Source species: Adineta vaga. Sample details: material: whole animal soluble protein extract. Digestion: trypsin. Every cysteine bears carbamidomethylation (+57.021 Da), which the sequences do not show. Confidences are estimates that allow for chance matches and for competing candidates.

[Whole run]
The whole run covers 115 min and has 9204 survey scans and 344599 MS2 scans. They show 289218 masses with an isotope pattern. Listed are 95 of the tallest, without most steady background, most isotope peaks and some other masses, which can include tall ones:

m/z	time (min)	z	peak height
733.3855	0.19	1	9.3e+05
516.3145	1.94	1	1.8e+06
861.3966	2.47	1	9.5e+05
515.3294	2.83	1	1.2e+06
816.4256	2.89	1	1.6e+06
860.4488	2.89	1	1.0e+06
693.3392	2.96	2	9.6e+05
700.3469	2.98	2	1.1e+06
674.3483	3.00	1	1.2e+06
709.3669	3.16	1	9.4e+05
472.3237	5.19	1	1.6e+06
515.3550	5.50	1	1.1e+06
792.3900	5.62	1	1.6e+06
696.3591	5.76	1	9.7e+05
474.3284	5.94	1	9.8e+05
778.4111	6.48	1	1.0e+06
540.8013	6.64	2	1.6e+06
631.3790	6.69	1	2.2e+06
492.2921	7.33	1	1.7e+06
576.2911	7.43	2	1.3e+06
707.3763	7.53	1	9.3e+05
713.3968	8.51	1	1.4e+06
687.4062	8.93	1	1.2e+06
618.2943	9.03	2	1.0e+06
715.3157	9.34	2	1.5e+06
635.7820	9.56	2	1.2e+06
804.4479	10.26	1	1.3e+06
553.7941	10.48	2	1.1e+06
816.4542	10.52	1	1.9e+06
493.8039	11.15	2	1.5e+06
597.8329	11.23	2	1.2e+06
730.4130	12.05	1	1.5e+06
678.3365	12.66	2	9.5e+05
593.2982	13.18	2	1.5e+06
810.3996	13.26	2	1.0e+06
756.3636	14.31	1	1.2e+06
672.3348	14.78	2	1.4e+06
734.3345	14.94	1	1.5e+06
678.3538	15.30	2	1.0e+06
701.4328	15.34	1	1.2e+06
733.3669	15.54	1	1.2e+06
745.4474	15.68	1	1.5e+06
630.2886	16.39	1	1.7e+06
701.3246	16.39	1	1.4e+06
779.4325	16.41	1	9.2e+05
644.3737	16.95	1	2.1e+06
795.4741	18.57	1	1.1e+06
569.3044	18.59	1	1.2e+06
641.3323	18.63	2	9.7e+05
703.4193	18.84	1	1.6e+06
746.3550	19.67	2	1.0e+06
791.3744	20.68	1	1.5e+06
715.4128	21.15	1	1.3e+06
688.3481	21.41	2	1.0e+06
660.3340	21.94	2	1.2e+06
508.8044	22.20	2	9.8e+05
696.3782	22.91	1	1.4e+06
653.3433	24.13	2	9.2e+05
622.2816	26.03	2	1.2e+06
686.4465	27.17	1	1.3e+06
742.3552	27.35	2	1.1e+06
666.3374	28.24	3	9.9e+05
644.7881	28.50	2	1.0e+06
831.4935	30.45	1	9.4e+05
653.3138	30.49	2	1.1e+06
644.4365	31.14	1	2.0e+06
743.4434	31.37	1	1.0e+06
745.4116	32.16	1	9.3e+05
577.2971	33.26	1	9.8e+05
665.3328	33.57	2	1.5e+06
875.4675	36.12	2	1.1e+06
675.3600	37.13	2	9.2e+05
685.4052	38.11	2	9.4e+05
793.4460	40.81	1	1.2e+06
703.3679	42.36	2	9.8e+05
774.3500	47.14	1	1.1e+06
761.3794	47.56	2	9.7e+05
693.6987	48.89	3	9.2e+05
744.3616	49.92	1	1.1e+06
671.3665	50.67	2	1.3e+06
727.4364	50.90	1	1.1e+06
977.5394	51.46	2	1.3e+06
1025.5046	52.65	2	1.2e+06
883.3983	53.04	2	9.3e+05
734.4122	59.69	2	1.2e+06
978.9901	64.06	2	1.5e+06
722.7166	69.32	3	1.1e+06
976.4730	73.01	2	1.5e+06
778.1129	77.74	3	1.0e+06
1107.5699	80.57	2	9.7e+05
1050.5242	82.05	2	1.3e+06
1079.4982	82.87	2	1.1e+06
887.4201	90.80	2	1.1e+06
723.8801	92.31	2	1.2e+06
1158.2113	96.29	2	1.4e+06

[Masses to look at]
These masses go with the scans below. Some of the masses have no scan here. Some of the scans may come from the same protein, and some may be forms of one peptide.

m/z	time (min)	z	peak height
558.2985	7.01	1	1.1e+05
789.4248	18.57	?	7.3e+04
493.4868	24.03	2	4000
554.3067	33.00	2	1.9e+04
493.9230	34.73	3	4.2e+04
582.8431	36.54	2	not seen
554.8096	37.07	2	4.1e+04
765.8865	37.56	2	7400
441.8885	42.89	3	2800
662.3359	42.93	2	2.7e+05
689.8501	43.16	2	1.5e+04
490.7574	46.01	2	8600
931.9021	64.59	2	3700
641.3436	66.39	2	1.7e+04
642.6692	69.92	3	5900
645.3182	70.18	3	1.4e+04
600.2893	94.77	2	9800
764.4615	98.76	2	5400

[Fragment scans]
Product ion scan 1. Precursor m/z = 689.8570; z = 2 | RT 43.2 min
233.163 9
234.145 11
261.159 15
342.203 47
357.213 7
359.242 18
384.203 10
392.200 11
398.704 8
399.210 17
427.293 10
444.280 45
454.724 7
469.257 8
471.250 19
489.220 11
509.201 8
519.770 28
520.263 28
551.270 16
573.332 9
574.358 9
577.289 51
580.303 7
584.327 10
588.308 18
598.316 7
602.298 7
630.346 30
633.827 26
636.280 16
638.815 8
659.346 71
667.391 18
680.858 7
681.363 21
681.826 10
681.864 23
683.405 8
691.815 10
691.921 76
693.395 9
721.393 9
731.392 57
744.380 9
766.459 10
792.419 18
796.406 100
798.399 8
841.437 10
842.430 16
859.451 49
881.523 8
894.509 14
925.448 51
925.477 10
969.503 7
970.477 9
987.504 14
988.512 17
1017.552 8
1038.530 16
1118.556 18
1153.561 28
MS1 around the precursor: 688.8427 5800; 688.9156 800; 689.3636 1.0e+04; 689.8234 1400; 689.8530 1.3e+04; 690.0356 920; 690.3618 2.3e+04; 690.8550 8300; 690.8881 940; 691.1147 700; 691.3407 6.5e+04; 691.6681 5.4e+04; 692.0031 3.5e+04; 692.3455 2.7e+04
Ions assigned: 234.145 [y2 +SK] | 444.280 [y4 +PL] | 630.346 [y6 +GE] | 731.392 [y7 +T] | 859.451 [y8 +Q] | 987.504 [y9 +Q] | 1118.556 [y10 +M] | 261.159 [b2 +FL] | 392.200 [b3 +M] | 520.263 [b4 +Q] | 841.437 [y8-H2O] | 842.430 [y8-NH3] | 969.503 [y9-H2O] | 970.477 [y9-NH3] | 551.270 [y10-NH3²⁺] | 233.163 [a2] | 680.858 [precursor-H2O²⁺] | 988.512 [y9 13C]
Best hit: FLMQQTGEPLSK (prob. 0.99)

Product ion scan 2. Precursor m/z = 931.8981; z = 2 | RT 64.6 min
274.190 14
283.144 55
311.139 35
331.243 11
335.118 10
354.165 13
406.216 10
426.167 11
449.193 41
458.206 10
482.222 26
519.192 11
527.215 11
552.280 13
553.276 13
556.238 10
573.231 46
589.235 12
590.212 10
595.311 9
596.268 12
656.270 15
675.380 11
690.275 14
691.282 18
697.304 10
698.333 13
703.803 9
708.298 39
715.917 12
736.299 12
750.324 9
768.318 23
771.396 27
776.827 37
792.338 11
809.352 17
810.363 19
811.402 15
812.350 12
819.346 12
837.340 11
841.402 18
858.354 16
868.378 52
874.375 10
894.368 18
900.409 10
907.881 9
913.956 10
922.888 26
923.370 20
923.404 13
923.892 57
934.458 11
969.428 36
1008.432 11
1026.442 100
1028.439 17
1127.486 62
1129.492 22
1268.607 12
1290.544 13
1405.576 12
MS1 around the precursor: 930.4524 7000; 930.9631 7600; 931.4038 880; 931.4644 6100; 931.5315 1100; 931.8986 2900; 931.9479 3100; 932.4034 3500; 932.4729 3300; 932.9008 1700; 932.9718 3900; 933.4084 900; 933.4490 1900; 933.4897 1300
Ions assigned: 449.193 [y3 +NCR] | 596.268 [y4 +F] | 697.304 [y5 +T] | 868.378 [y7 +GN] | 969.428 [y8 +T] | 1026.442 [y9 +G] | 1127.486 [y10 +T] | 1290.544 [y11 +Y] | 1405.576 [y12 +D] | 776.827 [y13²⁺ +F] | 858.354 [y14²⁺ +Y] | 311.139 [b2 +FY] | 458.206 [b3 +F] | 573.231 [b4 +D] | 736.299 [b5 +Y] | 837.340 [b6 +T] | 894.368 [b7 +G] | 1008.432 [y9-H2O] | 768.318 [y13-NH3²⁺] | 819.346 [b6-H2O] | 283.144 [a2] | 708.298 [a5] | 809.352 [a6] | 922.888 [precursor-H2O²⁺] | 923.370 [precursor-NH3²⁺] | 426.167 [internal YFD] | 527.215 [internal FDYT]
Best hit: FYFDYTGTGNTFNCR (prob. 0.75)

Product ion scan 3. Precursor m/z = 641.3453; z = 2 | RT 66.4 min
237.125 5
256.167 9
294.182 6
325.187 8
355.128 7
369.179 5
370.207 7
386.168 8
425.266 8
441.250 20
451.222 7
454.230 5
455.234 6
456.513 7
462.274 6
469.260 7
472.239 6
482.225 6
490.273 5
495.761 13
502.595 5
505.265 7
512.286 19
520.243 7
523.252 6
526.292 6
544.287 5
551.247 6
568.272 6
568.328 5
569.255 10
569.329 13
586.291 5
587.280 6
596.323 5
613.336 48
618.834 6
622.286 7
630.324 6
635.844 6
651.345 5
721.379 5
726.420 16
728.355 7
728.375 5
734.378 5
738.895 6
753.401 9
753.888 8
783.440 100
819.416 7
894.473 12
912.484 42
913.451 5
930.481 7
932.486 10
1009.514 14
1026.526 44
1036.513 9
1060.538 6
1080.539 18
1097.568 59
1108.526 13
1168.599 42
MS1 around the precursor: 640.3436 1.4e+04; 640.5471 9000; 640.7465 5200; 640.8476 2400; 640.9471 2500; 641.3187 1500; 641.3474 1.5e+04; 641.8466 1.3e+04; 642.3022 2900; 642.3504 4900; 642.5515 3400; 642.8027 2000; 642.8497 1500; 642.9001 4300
Ions assigned: 294.182 [y2 +FK] | 441.250 [y3 +F] | 512.286 [y4 +A] | 613.336 [y5 +T] | 726.420 [y6 +L] | 783.440 [y7 +G] | 912.484 [y8 +E] | 1026.526 [y9 +N] | 1097.568 [y10 +A] | 1168.599 [y11 +A] | 256.167 [b3 +IAA] | 370.207 [b4 +N] | 894.473 [y8-H2O] | 1080.539 [y10-NH3] | 482.225 [b5-NH3] | 651.345 [b7-H2O] | 386.168 [internal AANE]
Best hit: IAANEGLTAFFK (prob. 0.75)

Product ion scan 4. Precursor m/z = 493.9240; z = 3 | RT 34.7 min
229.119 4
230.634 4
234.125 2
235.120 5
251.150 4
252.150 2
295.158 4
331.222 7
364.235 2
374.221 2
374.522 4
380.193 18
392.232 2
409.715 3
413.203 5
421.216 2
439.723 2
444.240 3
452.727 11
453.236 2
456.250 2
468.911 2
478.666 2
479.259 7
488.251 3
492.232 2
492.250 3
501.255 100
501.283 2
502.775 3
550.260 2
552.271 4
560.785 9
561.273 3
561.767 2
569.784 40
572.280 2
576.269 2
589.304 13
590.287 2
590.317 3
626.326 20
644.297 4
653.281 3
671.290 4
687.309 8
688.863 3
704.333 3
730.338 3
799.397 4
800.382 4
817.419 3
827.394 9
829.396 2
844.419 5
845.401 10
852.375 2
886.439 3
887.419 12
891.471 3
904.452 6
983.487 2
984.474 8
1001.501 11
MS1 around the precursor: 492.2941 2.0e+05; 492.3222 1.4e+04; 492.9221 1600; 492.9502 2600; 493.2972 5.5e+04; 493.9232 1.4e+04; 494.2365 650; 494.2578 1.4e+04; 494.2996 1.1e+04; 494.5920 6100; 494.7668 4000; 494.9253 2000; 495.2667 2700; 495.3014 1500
Ions assigned: 331.222 [y2 +RR] | 230.634 [y3²⁺ +E] | 589.304 [y4 +E] | 295.158 [y4²⁺] | 704.333 [y5 +D] | 817.419 [y6 +I] | 904.452 [y7 +S] | 452.727 [y7²⁺] | 1001.501 [y8 +P] | 501.255 [y8²⁺] | 569.784 [y9²⁺ +H] | 380.193 [y9³⁺] | 626.326 [y10²⁺ +L] | 229.119 [b2 +DL] | 479.259 [b4 +LH] | 891.471 [b8] | 572.280 [y4-NH3] | 687.309 [y5-NH3] | 799.397 [y6-H2O] | 800.382 [y6-NH3] | 886.439 [y7-H2O] | 887.419 [y7-NH3] | 983.487 [y8-H2O] | 984.474 [y8-NH3] | 492.250 [y8-H2O²⁺] | 560.785 [y9-H2O²⁺] | 561.273 [y9-NH3²⁺] | 488.251 [precursor-NH3³⁺] | 235.120 [internal HP] | 251.150 [internal LH] | 364.235 [internal LLH] | 413.203 [internal PSID] | 671.290 [internal PSIDEE]
Best hit: DLLHPSIDEERR (prob. 0.99)

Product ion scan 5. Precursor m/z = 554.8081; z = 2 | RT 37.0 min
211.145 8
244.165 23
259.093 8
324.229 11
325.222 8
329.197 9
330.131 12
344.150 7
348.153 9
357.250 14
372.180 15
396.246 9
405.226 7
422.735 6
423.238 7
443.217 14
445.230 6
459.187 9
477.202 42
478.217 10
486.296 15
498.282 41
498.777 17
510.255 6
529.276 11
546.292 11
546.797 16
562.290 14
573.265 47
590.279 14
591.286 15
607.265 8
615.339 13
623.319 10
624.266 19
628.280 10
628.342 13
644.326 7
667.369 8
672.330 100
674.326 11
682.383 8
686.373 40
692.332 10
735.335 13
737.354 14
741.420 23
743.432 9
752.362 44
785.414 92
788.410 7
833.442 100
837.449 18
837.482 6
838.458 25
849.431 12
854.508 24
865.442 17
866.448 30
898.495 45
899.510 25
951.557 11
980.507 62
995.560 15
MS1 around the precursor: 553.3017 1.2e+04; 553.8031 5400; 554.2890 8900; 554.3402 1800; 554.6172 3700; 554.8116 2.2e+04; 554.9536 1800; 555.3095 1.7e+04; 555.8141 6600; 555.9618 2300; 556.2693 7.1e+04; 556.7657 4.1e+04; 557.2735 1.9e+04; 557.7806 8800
Ions assigned: 244.165 [y2 +PK] | 357.250 [y3 +L] | 486.296 [y4 +Q(deam)] | 615.339 [y5 +E] | 686.373 [y6 +A] | 833.442 [y7 +F] | 980.507 [y8 +F] | 423.238 [b3 +KFF] | 623.319 [b5 +AE] | 752.362 [b6 +Q(deam)] | 865.442 [b7 +L] | 405.226 [b3-H2O] | 735.335 [b6-NH3] | 837.449 [a7] | 546.292 [precursor-NH3²⁺] | 330.131 [internal AEQ(deam)] | 372.180 [internal EQ(deam)L] | 443.217 [internal AEQ(deam)L] | 477.202 [internal FAEQ(deam)]
Best hit: KFFAEQ(deam)LPK (prob. 0.99)

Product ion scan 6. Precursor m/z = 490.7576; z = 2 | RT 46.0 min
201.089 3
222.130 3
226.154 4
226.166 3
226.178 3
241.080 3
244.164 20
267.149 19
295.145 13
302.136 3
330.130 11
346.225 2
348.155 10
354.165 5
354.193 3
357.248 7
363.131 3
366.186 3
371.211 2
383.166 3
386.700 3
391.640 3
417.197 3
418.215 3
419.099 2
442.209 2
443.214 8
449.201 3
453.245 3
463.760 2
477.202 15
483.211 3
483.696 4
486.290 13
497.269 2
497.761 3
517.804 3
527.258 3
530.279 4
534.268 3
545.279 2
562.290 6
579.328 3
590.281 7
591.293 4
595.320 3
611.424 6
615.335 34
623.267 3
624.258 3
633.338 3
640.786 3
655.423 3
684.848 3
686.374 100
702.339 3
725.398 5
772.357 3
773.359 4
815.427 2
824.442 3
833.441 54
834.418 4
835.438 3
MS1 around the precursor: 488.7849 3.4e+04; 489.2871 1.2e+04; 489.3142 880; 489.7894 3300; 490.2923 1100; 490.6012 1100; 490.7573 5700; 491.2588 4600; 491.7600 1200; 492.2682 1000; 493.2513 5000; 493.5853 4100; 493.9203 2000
Relative to scan 5, this peptide measures about 128.10 Da lighter. Recurring here: scan 5's y2, y3, y4, y5, y6 and y7. Shifted by that mass: scan 5's b3 to 295.145 (b2 here), b6 to 624.258 (b5 here).
Ions assigned: 244.164 [y2 +PK] | 357.248 [y3 +L] | 486.290 [y4 +Q(deam)] | 615.335 [y5 +E] | 686.374 [y6 +A] | 833.441 [y7 +F] | 295.145 [b2 +FF] | 366.186 [b3 +A] | 624.258 [b5 +EQ(deam)] | 834.418 [b7 +LP] | 226.154 [y2-H2O] | 815.427 [y7-H2O] | 267.149 [a2] | 330.130 [internal AEQ(deam)] | 348.155 [internal FAE] | 443.214 [internal AEQ(deam)L] | 477.202 [internal FAEQ(deam)]
Best hit: FFAEQ(deam)LPK (prob. 0.99)

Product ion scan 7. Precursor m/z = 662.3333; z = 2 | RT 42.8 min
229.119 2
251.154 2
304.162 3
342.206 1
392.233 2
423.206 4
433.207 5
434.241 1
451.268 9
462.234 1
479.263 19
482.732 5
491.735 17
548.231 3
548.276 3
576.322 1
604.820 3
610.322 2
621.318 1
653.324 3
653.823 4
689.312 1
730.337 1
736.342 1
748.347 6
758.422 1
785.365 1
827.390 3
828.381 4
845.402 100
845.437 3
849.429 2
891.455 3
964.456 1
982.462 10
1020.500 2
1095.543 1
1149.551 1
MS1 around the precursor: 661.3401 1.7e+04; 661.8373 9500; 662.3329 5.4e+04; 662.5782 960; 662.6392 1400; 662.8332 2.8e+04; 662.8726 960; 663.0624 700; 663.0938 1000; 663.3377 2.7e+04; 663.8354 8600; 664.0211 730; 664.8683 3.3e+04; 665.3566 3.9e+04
Against scan 4, this peptide measures about 156.10 Da lighter. Recurring here: scan 4's b2, b4 and b8. Shifted by that mass, divided by the ion's charge: scan 4's y4 to 433.207 (y3 here), y5 to 548.231 (y4 here), y7 to 748.347 (y6 here), y8 to 845.402 (y7 here), y8²⁺ to 423.206 (y7²⁺ here).
Ions assigned: 304.162 [y2 +ER] | 433.207 [y3 +E] | 548.231 [y4 +D] | 748.347 [y6 +SI] | 845.402 [y7 +P] | 423.206 [y7²⁺] | 982.462 [y8 +H] | 491.735 [y8²⁺] | 1095.543 [y9 +L] | 548.276 [y9²⁺] | 604.820 [y10²⁺ +L] | 229.119 [b2 +DL] | 342.206 [b3 +L] | 479.263 [b4 +H] | 576.322 [b5 +P] | 891.455 [b8 +SID] | 1020.500 [b9 +E] | 1149.551 [b10 +E] | 730.337 [y6-H2O] | 827.390 [y7-H2O] | 828.381 [y7-NH3] | 964.456 [y8-H2O] | 482.732 [y8-H2O²⁺] | 758.422 [b7-H2O] | 451.268 [a4] | 653.324 [precursor-H2O²⁺] | 653.823 [precursor-NH3²⁺]
Best hit: DLLHPSIDEER (prob. 0.99)

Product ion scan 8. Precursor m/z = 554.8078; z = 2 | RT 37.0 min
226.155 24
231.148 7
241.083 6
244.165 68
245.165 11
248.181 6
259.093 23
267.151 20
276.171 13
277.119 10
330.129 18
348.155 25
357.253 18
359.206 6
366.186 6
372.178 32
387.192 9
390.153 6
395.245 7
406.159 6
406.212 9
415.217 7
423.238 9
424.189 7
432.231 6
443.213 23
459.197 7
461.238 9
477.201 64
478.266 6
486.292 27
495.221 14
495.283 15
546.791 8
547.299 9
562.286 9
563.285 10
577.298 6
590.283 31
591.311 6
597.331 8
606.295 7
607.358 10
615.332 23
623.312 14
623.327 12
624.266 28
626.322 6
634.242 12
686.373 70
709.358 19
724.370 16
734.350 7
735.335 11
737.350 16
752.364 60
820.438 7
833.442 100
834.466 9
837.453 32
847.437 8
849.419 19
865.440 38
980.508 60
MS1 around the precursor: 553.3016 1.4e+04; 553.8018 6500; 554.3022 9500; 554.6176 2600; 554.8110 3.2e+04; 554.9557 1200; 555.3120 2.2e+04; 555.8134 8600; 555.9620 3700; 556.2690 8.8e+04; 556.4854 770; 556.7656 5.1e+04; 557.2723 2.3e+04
The same precursor as scan 5 and at about the same time. Shared peaks include that scan's b7, y2, y3, y4, y5, y6, y7 and y8.
Ions assigned: 244.165 [y2 +PK] | 357.253 [y3 +L] | 486.292 [y4 +Q(deam)] | 615.332 [y5 +E] | 686.373 [y6 +A] | 833.442 [y7 +F] | 980.508 [y8 +F] | 276.171 [b2 +KF] | 423.238 [b3 +F] | 623.312 [b5 +AE] | 752.364 [b6 +Q(deam)] | 865.440 [b7 +L] | 226.155 [y2-H2O] | 597.331 [y5-H2O] | 406.212 [b3-NH3] | 606.295 [b5-NH3] | 734.350 [b6-H2O] | 735.335 [b6-NH3] | 847.437 [b7-H2O] | 395.245 [a3] | 724.370 [a6] | 837.453 [a7] | 241.083 [internal EQ(deam)-H2O] | 259.093 [internal EQ(deam)] | 330.129 [internal AEQ(deam)] | 348.155 [internal FAE] | 372.178 [internal EQ(deam)L] | 443.213 [internal AEQ(deam)L] | 477.201 [internal FAEQ(deam)] | 495.221 [internal FFAE]
Best hit: KFFAEQ(deam)LPK (prob. 0.99)

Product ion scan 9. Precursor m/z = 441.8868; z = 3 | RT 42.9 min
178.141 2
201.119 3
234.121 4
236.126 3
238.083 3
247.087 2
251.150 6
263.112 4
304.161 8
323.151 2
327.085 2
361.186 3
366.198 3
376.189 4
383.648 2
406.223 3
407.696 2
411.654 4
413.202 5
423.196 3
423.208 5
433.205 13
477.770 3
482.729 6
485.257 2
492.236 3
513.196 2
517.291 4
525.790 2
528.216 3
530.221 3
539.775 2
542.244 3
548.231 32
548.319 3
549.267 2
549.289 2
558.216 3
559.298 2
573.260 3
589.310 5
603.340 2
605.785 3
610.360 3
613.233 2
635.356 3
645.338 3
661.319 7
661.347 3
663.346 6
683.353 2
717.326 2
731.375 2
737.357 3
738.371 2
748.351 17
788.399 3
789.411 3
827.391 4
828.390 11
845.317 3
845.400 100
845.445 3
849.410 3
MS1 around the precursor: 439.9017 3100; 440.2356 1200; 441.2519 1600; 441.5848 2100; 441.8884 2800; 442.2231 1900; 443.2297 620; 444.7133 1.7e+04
The same neutral mass as scan 7, in a different charge state and at about the same time. The peaks in common include that scan's y2, y3, y4, y6, y7 and y7²⁺.
Ions assigned: 304.161 [y2 +ER] | 433.205 [y3 +E] | 548.231 [y4 +D] | 661.319 [y5 +I] | 748.351 [y6 +S] | 845.400 [y7 +P] | 423.208 [y7²⁺] | 663.346 [b6] | 530.221 [y4-H2O] | 827.391 [y7-H2O] | 482.729 [y8-H2O²⁺] | 645.338 [b6-H2O] | 635.356 [a6] | 251.150 [internal LH] | 413.202 [internal PSID] | 542.244 [internal PSIDE]
Best hit: DLLHPSIDEER (prob. 0.90)

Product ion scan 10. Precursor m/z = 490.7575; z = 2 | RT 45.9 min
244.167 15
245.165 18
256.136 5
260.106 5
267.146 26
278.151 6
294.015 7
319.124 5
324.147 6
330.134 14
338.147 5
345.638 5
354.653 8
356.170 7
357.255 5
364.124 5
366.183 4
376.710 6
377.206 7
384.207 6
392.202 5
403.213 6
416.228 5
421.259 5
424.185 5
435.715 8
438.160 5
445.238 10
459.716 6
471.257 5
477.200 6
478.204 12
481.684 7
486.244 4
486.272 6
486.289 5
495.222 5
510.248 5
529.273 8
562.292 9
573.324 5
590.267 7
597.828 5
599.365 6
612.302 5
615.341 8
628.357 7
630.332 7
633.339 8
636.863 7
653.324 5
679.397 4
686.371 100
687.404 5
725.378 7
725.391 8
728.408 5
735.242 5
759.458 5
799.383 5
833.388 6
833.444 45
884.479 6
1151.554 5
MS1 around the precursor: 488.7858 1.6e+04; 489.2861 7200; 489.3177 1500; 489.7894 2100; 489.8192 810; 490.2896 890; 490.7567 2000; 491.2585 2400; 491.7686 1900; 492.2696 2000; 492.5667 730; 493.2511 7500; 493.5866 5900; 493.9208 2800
Same precursor as scan 6 and at about the same time. Recurring here: scan 6's b3, y2, y3, y4, y5, y6 and y7.
Ions assigned: 244.167 [y2 +PK] | 357.255 [y3 +L] | 486.289 [y4 +Q(deam)] | 615.341 [y5 +E] | 686.371 [y6 +A] | 833.444 [y7 +F] | 366.183 [b3 +FFA] | 495.222 [b4 +E] | 267.146 [a2] | 330.134 [internal AEQ(deam)] | 477.200 [internal FAEQ(deam)]
Best hit: FFAEQ(deam)LPK (prob. 0.98)

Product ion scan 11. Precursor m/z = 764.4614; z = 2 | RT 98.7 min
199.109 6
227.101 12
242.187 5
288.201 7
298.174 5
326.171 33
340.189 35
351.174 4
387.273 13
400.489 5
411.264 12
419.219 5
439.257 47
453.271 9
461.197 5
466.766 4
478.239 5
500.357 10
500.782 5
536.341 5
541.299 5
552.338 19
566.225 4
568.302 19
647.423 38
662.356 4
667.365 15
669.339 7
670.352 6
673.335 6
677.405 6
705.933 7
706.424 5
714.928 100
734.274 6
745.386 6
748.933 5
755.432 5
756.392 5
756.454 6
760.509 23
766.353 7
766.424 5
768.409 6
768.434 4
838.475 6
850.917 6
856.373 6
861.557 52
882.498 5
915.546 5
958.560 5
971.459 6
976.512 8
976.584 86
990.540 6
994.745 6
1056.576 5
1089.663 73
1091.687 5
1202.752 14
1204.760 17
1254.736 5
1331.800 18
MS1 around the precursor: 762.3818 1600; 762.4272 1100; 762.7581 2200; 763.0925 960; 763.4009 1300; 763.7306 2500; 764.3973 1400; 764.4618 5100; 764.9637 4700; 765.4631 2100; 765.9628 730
Ions assigned: 288.201 [y2 +LR] | 387.273 [y3 +V] | 500.357 [y4 +I] | 647.423 [y5 +F] | 760.509 [y6 +L] | 861.557 [y7 +T] | 976.584 [y8 +D] | 1089.663 [y9 +I] | 1202.752 [y10 +L] | 1331.800 [y11 +E] | 714.928 [y12²⁺ +P] | 326.171 [b3 +VPE] | 439.257 [b4 +L] | 552.338 [b5 +I] | 667.365 [b6 +D] | 768.409 [b7 +T] | 958.560 [y8-H2O] | 706.424 [y12-NH3²⁺] | 298.174 [a3] | 411.264 [a4] | 199.109 [internal PE-CO] | 227.101 [internal PE] | 340.189 [internal PEL] | 453.271 [internal PELI] | 568.302 [internal PELID]
Best hit: VPELIDTLFIVLR (prob. 0.99)

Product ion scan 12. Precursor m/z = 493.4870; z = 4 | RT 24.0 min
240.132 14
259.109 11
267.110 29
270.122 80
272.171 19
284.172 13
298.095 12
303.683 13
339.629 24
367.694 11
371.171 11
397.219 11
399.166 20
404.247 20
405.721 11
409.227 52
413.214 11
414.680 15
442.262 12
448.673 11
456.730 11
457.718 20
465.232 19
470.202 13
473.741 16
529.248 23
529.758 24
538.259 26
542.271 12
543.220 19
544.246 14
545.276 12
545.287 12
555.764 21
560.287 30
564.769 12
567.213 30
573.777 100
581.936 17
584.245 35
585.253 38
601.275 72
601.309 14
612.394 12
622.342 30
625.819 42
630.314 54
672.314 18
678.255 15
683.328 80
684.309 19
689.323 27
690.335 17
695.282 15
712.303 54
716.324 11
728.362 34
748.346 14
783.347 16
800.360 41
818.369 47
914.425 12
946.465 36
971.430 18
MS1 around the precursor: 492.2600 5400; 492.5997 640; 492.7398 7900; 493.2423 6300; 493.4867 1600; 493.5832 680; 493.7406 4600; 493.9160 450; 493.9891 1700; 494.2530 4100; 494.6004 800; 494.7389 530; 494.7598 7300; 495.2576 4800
Ions assigned: no ion series assigned
Best hit: none found

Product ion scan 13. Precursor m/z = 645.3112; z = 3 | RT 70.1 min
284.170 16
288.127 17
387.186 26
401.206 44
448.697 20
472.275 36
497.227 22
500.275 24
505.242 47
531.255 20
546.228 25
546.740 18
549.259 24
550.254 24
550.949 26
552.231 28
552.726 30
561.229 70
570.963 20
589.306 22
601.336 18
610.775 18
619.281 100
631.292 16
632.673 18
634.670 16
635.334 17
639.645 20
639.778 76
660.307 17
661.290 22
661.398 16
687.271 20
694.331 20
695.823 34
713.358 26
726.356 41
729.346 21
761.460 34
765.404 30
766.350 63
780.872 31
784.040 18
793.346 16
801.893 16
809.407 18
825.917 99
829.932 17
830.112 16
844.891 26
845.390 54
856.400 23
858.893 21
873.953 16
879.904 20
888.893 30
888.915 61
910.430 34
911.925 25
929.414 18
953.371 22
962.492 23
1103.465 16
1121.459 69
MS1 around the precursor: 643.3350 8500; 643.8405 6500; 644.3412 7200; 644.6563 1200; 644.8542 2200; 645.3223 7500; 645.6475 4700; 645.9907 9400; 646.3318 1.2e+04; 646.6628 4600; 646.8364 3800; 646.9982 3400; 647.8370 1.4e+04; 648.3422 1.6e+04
Ions assigned: no ion series assigned
Best hit: unknown

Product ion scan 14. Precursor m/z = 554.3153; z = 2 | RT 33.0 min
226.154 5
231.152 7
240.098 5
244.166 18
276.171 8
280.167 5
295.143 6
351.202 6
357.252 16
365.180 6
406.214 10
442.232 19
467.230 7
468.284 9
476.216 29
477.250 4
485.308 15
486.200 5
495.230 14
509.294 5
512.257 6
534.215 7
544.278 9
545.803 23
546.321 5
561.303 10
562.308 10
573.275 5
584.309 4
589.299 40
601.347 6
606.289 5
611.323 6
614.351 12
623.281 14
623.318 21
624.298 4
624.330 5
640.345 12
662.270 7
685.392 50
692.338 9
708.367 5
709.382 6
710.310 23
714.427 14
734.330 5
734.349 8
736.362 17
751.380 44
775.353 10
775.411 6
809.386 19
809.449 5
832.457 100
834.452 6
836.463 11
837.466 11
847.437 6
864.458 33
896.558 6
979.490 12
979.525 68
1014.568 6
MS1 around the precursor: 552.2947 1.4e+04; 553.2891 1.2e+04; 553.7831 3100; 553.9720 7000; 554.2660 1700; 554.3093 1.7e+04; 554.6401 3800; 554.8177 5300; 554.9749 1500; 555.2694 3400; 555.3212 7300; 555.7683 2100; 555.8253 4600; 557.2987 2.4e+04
Relative to scan 8, this peptide measures about 0.99 Da lighter. Recurring here: scan 8's b2, b5, y2 and y3. Moved by the same mass: that scan's b6 to 751.380, b7 to 864.458, y4 to 485.308, y5 to 614.351, y6 to 685.392.
Ions assigned: 244.166 [y2 +PK] | 357.252 [y3 +L] | 485.308 [y4 +Q] | 614.351 [y5 +E] | 685.392 [y6 +A] | 832.457 [y7 +F] | 979.525 [y8 +F] | 276.171 [b2 +KF] | 623.318 [b5 +FAE] | 751.380 [b6 +Q] | 864.458 [b7 +L] | 226.154 [y2-H2O] | 468.284 [y4-NH3] | 406.214 [b3-NH3] | 477.250 [b4-NH3] | 606.289 [b5-NH3] | 734.349 [b6-NH3] | 847.437 [b7-NH3] | 836.463 [a7] | 545.803 [precursor-NH3²⁺] | 295.143 [internal FF] | 442.232 [internal AEQL] | 476.216 [internal FAEQ] | 837.466 [a7 13C]
Best hit: KFFAEQLPK (prob. 0.99)

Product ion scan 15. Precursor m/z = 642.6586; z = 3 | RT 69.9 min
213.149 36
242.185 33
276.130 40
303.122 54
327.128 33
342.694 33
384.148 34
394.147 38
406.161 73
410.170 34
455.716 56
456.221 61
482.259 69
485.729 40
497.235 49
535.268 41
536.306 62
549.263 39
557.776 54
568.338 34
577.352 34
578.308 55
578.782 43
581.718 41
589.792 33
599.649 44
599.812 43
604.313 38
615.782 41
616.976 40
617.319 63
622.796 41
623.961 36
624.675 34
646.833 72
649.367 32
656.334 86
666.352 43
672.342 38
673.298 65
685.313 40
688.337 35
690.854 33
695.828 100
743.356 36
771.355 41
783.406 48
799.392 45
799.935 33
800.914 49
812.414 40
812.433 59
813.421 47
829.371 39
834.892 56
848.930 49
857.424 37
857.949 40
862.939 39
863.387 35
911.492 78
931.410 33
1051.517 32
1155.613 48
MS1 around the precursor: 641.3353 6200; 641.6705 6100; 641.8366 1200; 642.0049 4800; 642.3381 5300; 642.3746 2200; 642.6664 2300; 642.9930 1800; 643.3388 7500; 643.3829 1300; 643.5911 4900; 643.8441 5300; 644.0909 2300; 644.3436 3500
Ions assigned: 536.306 [y4] | 812.414 [y6 +FE] | 911.492 [y7 +V] | 1155.613 [y9 +PF] | 578.308 [y9²⁺] | 646.833 [y10²⁺ +H] | 857.424 [y14²⁺] | 604.313 [y15³⁺ +P] | 327.128 [b3 +DPN] | 384.148 [b4 +G] | 497.235 [b5 +L] | 771.355 [b7 +HH] | 557.776 [b10²⁺ +PFV] | 695.828 [b12²⁺ +FE] | 242.185 [y2-H2O] | 848.930 [y14-NH3²⁺] | 549.263 [b10-NH3²⁺] | 622.796 [b11-NH3²⁺] | 743.356 [a7] | 406.161 [internal EFE]
Best hit: DPNGLHHPFVFEFELK (prob. 0.99)

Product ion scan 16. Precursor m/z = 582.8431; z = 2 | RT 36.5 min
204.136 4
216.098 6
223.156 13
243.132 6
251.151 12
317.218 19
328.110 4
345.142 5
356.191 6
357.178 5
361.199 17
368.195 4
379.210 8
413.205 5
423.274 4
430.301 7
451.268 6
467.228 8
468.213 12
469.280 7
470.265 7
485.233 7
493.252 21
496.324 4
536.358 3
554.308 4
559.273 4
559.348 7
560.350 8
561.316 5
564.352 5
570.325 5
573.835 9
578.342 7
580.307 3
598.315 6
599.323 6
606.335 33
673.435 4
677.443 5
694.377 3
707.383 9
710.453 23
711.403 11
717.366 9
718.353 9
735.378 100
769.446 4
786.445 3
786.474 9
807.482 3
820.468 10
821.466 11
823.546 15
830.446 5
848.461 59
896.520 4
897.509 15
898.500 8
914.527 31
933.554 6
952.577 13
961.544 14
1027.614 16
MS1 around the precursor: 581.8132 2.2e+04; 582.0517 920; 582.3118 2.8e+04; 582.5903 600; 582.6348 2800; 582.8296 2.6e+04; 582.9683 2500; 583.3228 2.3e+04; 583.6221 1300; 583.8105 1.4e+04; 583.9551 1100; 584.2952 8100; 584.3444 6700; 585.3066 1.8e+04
Ions assigned: 204.136 [y2 +GK] | 317.218 [y3 +L] | 430.301 [y4 +I] | 559.348 [y5 +E] | 786.474 [y7 +NL] | 914.527 [y8 +Q] | 1027.614 [y9 +L] | 251.151 [b2 +HL] | 379.210 [b3 +Q] | 493.252 [b4 +N] | 606.335 [b5 +L] | 735.378 [b6 +E] | 368.195 [b6²⁺] | 848.461 [b7 +I] | 961.544 [b8 +L] | 769.446 [y7-NH3] | 896.520 [y8-H2O] | 897.509 [y8-NH3] | 361.199 [b3-H2O] | 717.366 [b6-H2O] | 718.353 [b6-NH3] | 830.446 [b7-H2O] | 223.156 [a2] | 578.342 [a5] | 707.383 [a6] | 820.468 [a7] | 933.554 [a8] | 573.835 [precursor-H2O²⁺] | 243.132 [internal LE] | 356.191 [internal LQN] | 357.178 [internal NLE] | 469.280 [internal LQNL] | 470.265 [internal NLEI] | 485.233 [internal QNLE]
Best hit: HLQNLEILGK (prob. 0.99)

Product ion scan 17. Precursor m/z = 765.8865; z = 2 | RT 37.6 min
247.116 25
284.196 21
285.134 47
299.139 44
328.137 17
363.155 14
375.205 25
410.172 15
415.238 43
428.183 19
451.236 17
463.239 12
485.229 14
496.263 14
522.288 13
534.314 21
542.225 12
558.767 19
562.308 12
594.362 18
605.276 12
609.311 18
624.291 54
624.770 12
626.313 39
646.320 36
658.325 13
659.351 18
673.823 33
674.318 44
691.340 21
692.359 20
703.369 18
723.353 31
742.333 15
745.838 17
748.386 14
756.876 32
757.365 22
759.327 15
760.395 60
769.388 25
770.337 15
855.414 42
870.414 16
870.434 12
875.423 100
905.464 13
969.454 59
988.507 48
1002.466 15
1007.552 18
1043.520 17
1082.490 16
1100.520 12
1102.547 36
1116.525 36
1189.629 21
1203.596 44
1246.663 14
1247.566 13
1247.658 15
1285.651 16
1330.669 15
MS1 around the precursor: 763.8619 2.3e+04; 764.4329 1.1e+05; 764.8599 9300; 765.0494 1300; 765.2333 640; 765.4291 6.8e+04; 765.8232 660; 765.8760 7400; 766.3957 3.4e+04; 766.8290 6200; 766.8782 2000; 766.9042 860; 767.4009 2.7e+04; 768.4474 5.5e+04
Ions assigned: no ion series assigned
Best hit: unidentified

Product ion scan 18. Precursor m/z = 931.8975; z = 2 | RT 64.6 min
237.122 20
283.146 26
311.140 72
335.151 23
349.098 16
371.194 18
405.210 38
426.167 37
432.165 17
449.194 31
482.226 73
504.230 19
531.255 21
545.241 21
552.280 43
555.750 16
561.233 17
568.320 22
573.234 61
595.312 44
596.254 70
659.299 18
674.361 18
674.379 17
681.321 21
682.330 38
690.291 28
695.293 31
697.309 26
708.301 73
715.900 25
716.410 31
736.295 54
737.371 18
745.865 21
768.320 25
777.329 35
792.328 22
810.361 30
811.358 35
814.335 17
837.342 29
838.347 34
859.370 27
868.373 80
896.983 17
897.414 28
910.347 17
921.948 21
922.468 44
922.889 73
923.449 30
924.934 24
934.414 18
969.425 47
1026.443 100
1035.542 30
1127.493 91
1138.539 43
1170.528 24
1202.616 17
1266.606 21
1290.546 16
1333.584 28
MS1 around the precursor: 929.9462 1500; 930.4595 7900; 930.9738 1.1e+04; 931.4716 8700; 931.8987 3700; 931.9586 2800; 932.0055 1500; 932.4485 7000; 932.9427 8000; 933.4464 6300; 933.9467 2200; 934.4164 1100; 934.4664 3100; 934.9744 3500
Ions assigned: 335.151 [y2 +CR] | 449.194 [y3 +N] | 596.254 [y4 +F] | 697.309 [y5 +T] | 811.358 [y6 +N] | 868.373 [y7 +G] | 969.425 [y8 +T] | 1026.443 [y9 +G] | 1127.493 [y10 +T] | 1290.546 [y11 +Y] | 311.140 [b2 +FY] | 573.234 [b4 +FD] | 736.295 [b5 +Y] | 837.342 [b6 +T] | 432.165 [y3-NH3] | 768.320 [y13-NH3²⁺] | 283.146 [a2] | 545.241 [a4] | 708.301 [a5] | 922.889 [precursor-H2O²⁺] | 426.167 [internal YFD]
Best hit: FYFDYTGTGNTFNCR (prob. 0.75)

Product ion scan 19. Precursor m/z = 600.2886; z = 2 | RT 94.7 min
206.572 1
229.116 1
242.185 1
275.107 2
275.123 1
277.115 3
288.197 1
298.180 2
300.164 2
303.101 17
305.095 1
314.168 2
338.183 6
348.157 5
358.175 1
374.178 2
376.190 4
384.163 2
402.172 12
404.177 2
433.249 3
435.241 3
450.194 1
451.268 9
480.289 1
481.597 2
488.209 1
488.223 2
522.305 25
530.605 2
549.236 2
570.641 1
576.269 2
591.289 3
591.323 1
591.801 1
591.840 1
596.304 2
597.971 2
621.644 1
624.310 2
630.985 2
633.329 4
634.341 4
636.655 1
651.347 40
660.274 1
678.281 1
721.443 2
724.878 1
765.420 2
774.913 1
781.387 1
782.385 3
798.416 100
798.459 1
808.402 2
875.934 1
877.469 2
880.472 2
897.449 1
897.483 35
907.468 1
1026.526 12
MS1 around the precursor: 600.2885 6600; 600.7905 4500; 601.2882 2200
Ions assigned: 338.183 [y2 +YR] | 451.268 [y3 +I] | 522.305 [y4 +A] | 651.347 [y5 +E] | 798.416 [y6 +F] | 897.483 [y7 +V] | 1026.526 [y8 +E] | 303.101 [b2 +(ac)-ME] | 402.172 [b3 +V] | 549.236 [b4 +F] | 678.281 [b5 +E] | 781.387 [y6-NH3] | 384.163 [b3-H2O] | 660.274 [b5-H2O] | 275.107 [a2] | 374.178 [a3] | 591.289 [precursor-H2O²⁺] | 229.116 [internal EV] | 348.157 [internal FEA] | 358.175 [internal EVF-H2O] | 376.190 [internal EVF]
Best hit: (ac)-MEVFEAIYR (prob. 0.99)

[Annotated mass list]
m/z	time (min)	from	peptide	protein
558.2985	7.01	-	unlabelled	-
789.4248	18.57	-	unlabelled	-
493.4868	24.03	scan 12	unlabelled	-
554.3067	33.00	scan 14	KFFAEQLPK	glutathione transferase (A0A815Q155)
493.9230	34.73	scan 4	DLLHPSIDEERR	40S ribosomal protein S27 (A0A815T3V3)
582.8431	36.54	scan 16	HLQNLEILGK	glutathione transferase (A0A815Q155)
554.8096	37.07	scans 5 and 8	KFFAEQ(deam)LPK	glutathione transferase (A0A815Q155)
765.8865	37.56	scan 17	unlabelled	-
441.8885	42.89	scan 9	DLLHPSIDEER	40S ribosomal protein S27 (A0A815T3V3)
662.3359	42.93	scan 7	DLLHPSIDEER	40S ribosomal protein S27 (A0A815T3V3)
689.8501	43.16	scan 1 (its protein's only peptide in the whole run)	FLMQQTGEPLSK	EF-hand domain-containing protein (A0A814BVZ0) (rests on one peptide)
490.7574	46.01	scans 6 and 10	FFAEQ(deam)LPK	glutathione transferase (A0A815Q155)
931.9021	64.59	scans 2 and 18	FYFDYTGTGNTFNCR (uncertain)	-
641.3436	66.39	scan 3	IAANEGLTAFFK (uncertain)	-
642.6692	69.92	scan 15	DPNGLHHPFVFEFELK	a variant or close relative of Elongation of very long chain fatty acids protein (A0A815GZ01)
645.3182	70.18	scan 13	unlabelled	-
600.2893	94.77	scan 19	(ac)-MEVFEAIYR	Elongation of very long chain fatty acids protein (A0A815GZ01)
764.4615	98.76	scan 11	VPELIDTLFIVLR	Elongation of very long chain fatty acids protein (A0A815GZ01)

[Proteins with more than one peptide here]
- Scans 4, 7 and 9: 2 peptides of 40S ribosomal protein S27 (BJG266_LOCUS34108, A0A815T3V3, Adineta steineri). These scans cover residues 6-17 of its 96 residues.
- Scans 5, 6, 8, 10, 14 and 16: 3 peptides of glutathione transferase (EDS130_LOCUS39913, A0A815Q155, Adineta ricciae). These scans cover residues 120-138 of its 205 residues.
- Scans 11, 15 and 19: 3 peptides of Elongation of very long chain fatty acids protein (EDS130_LOCUS32964, A0A815GZ01, Adineta ricciae) or of its close relatives.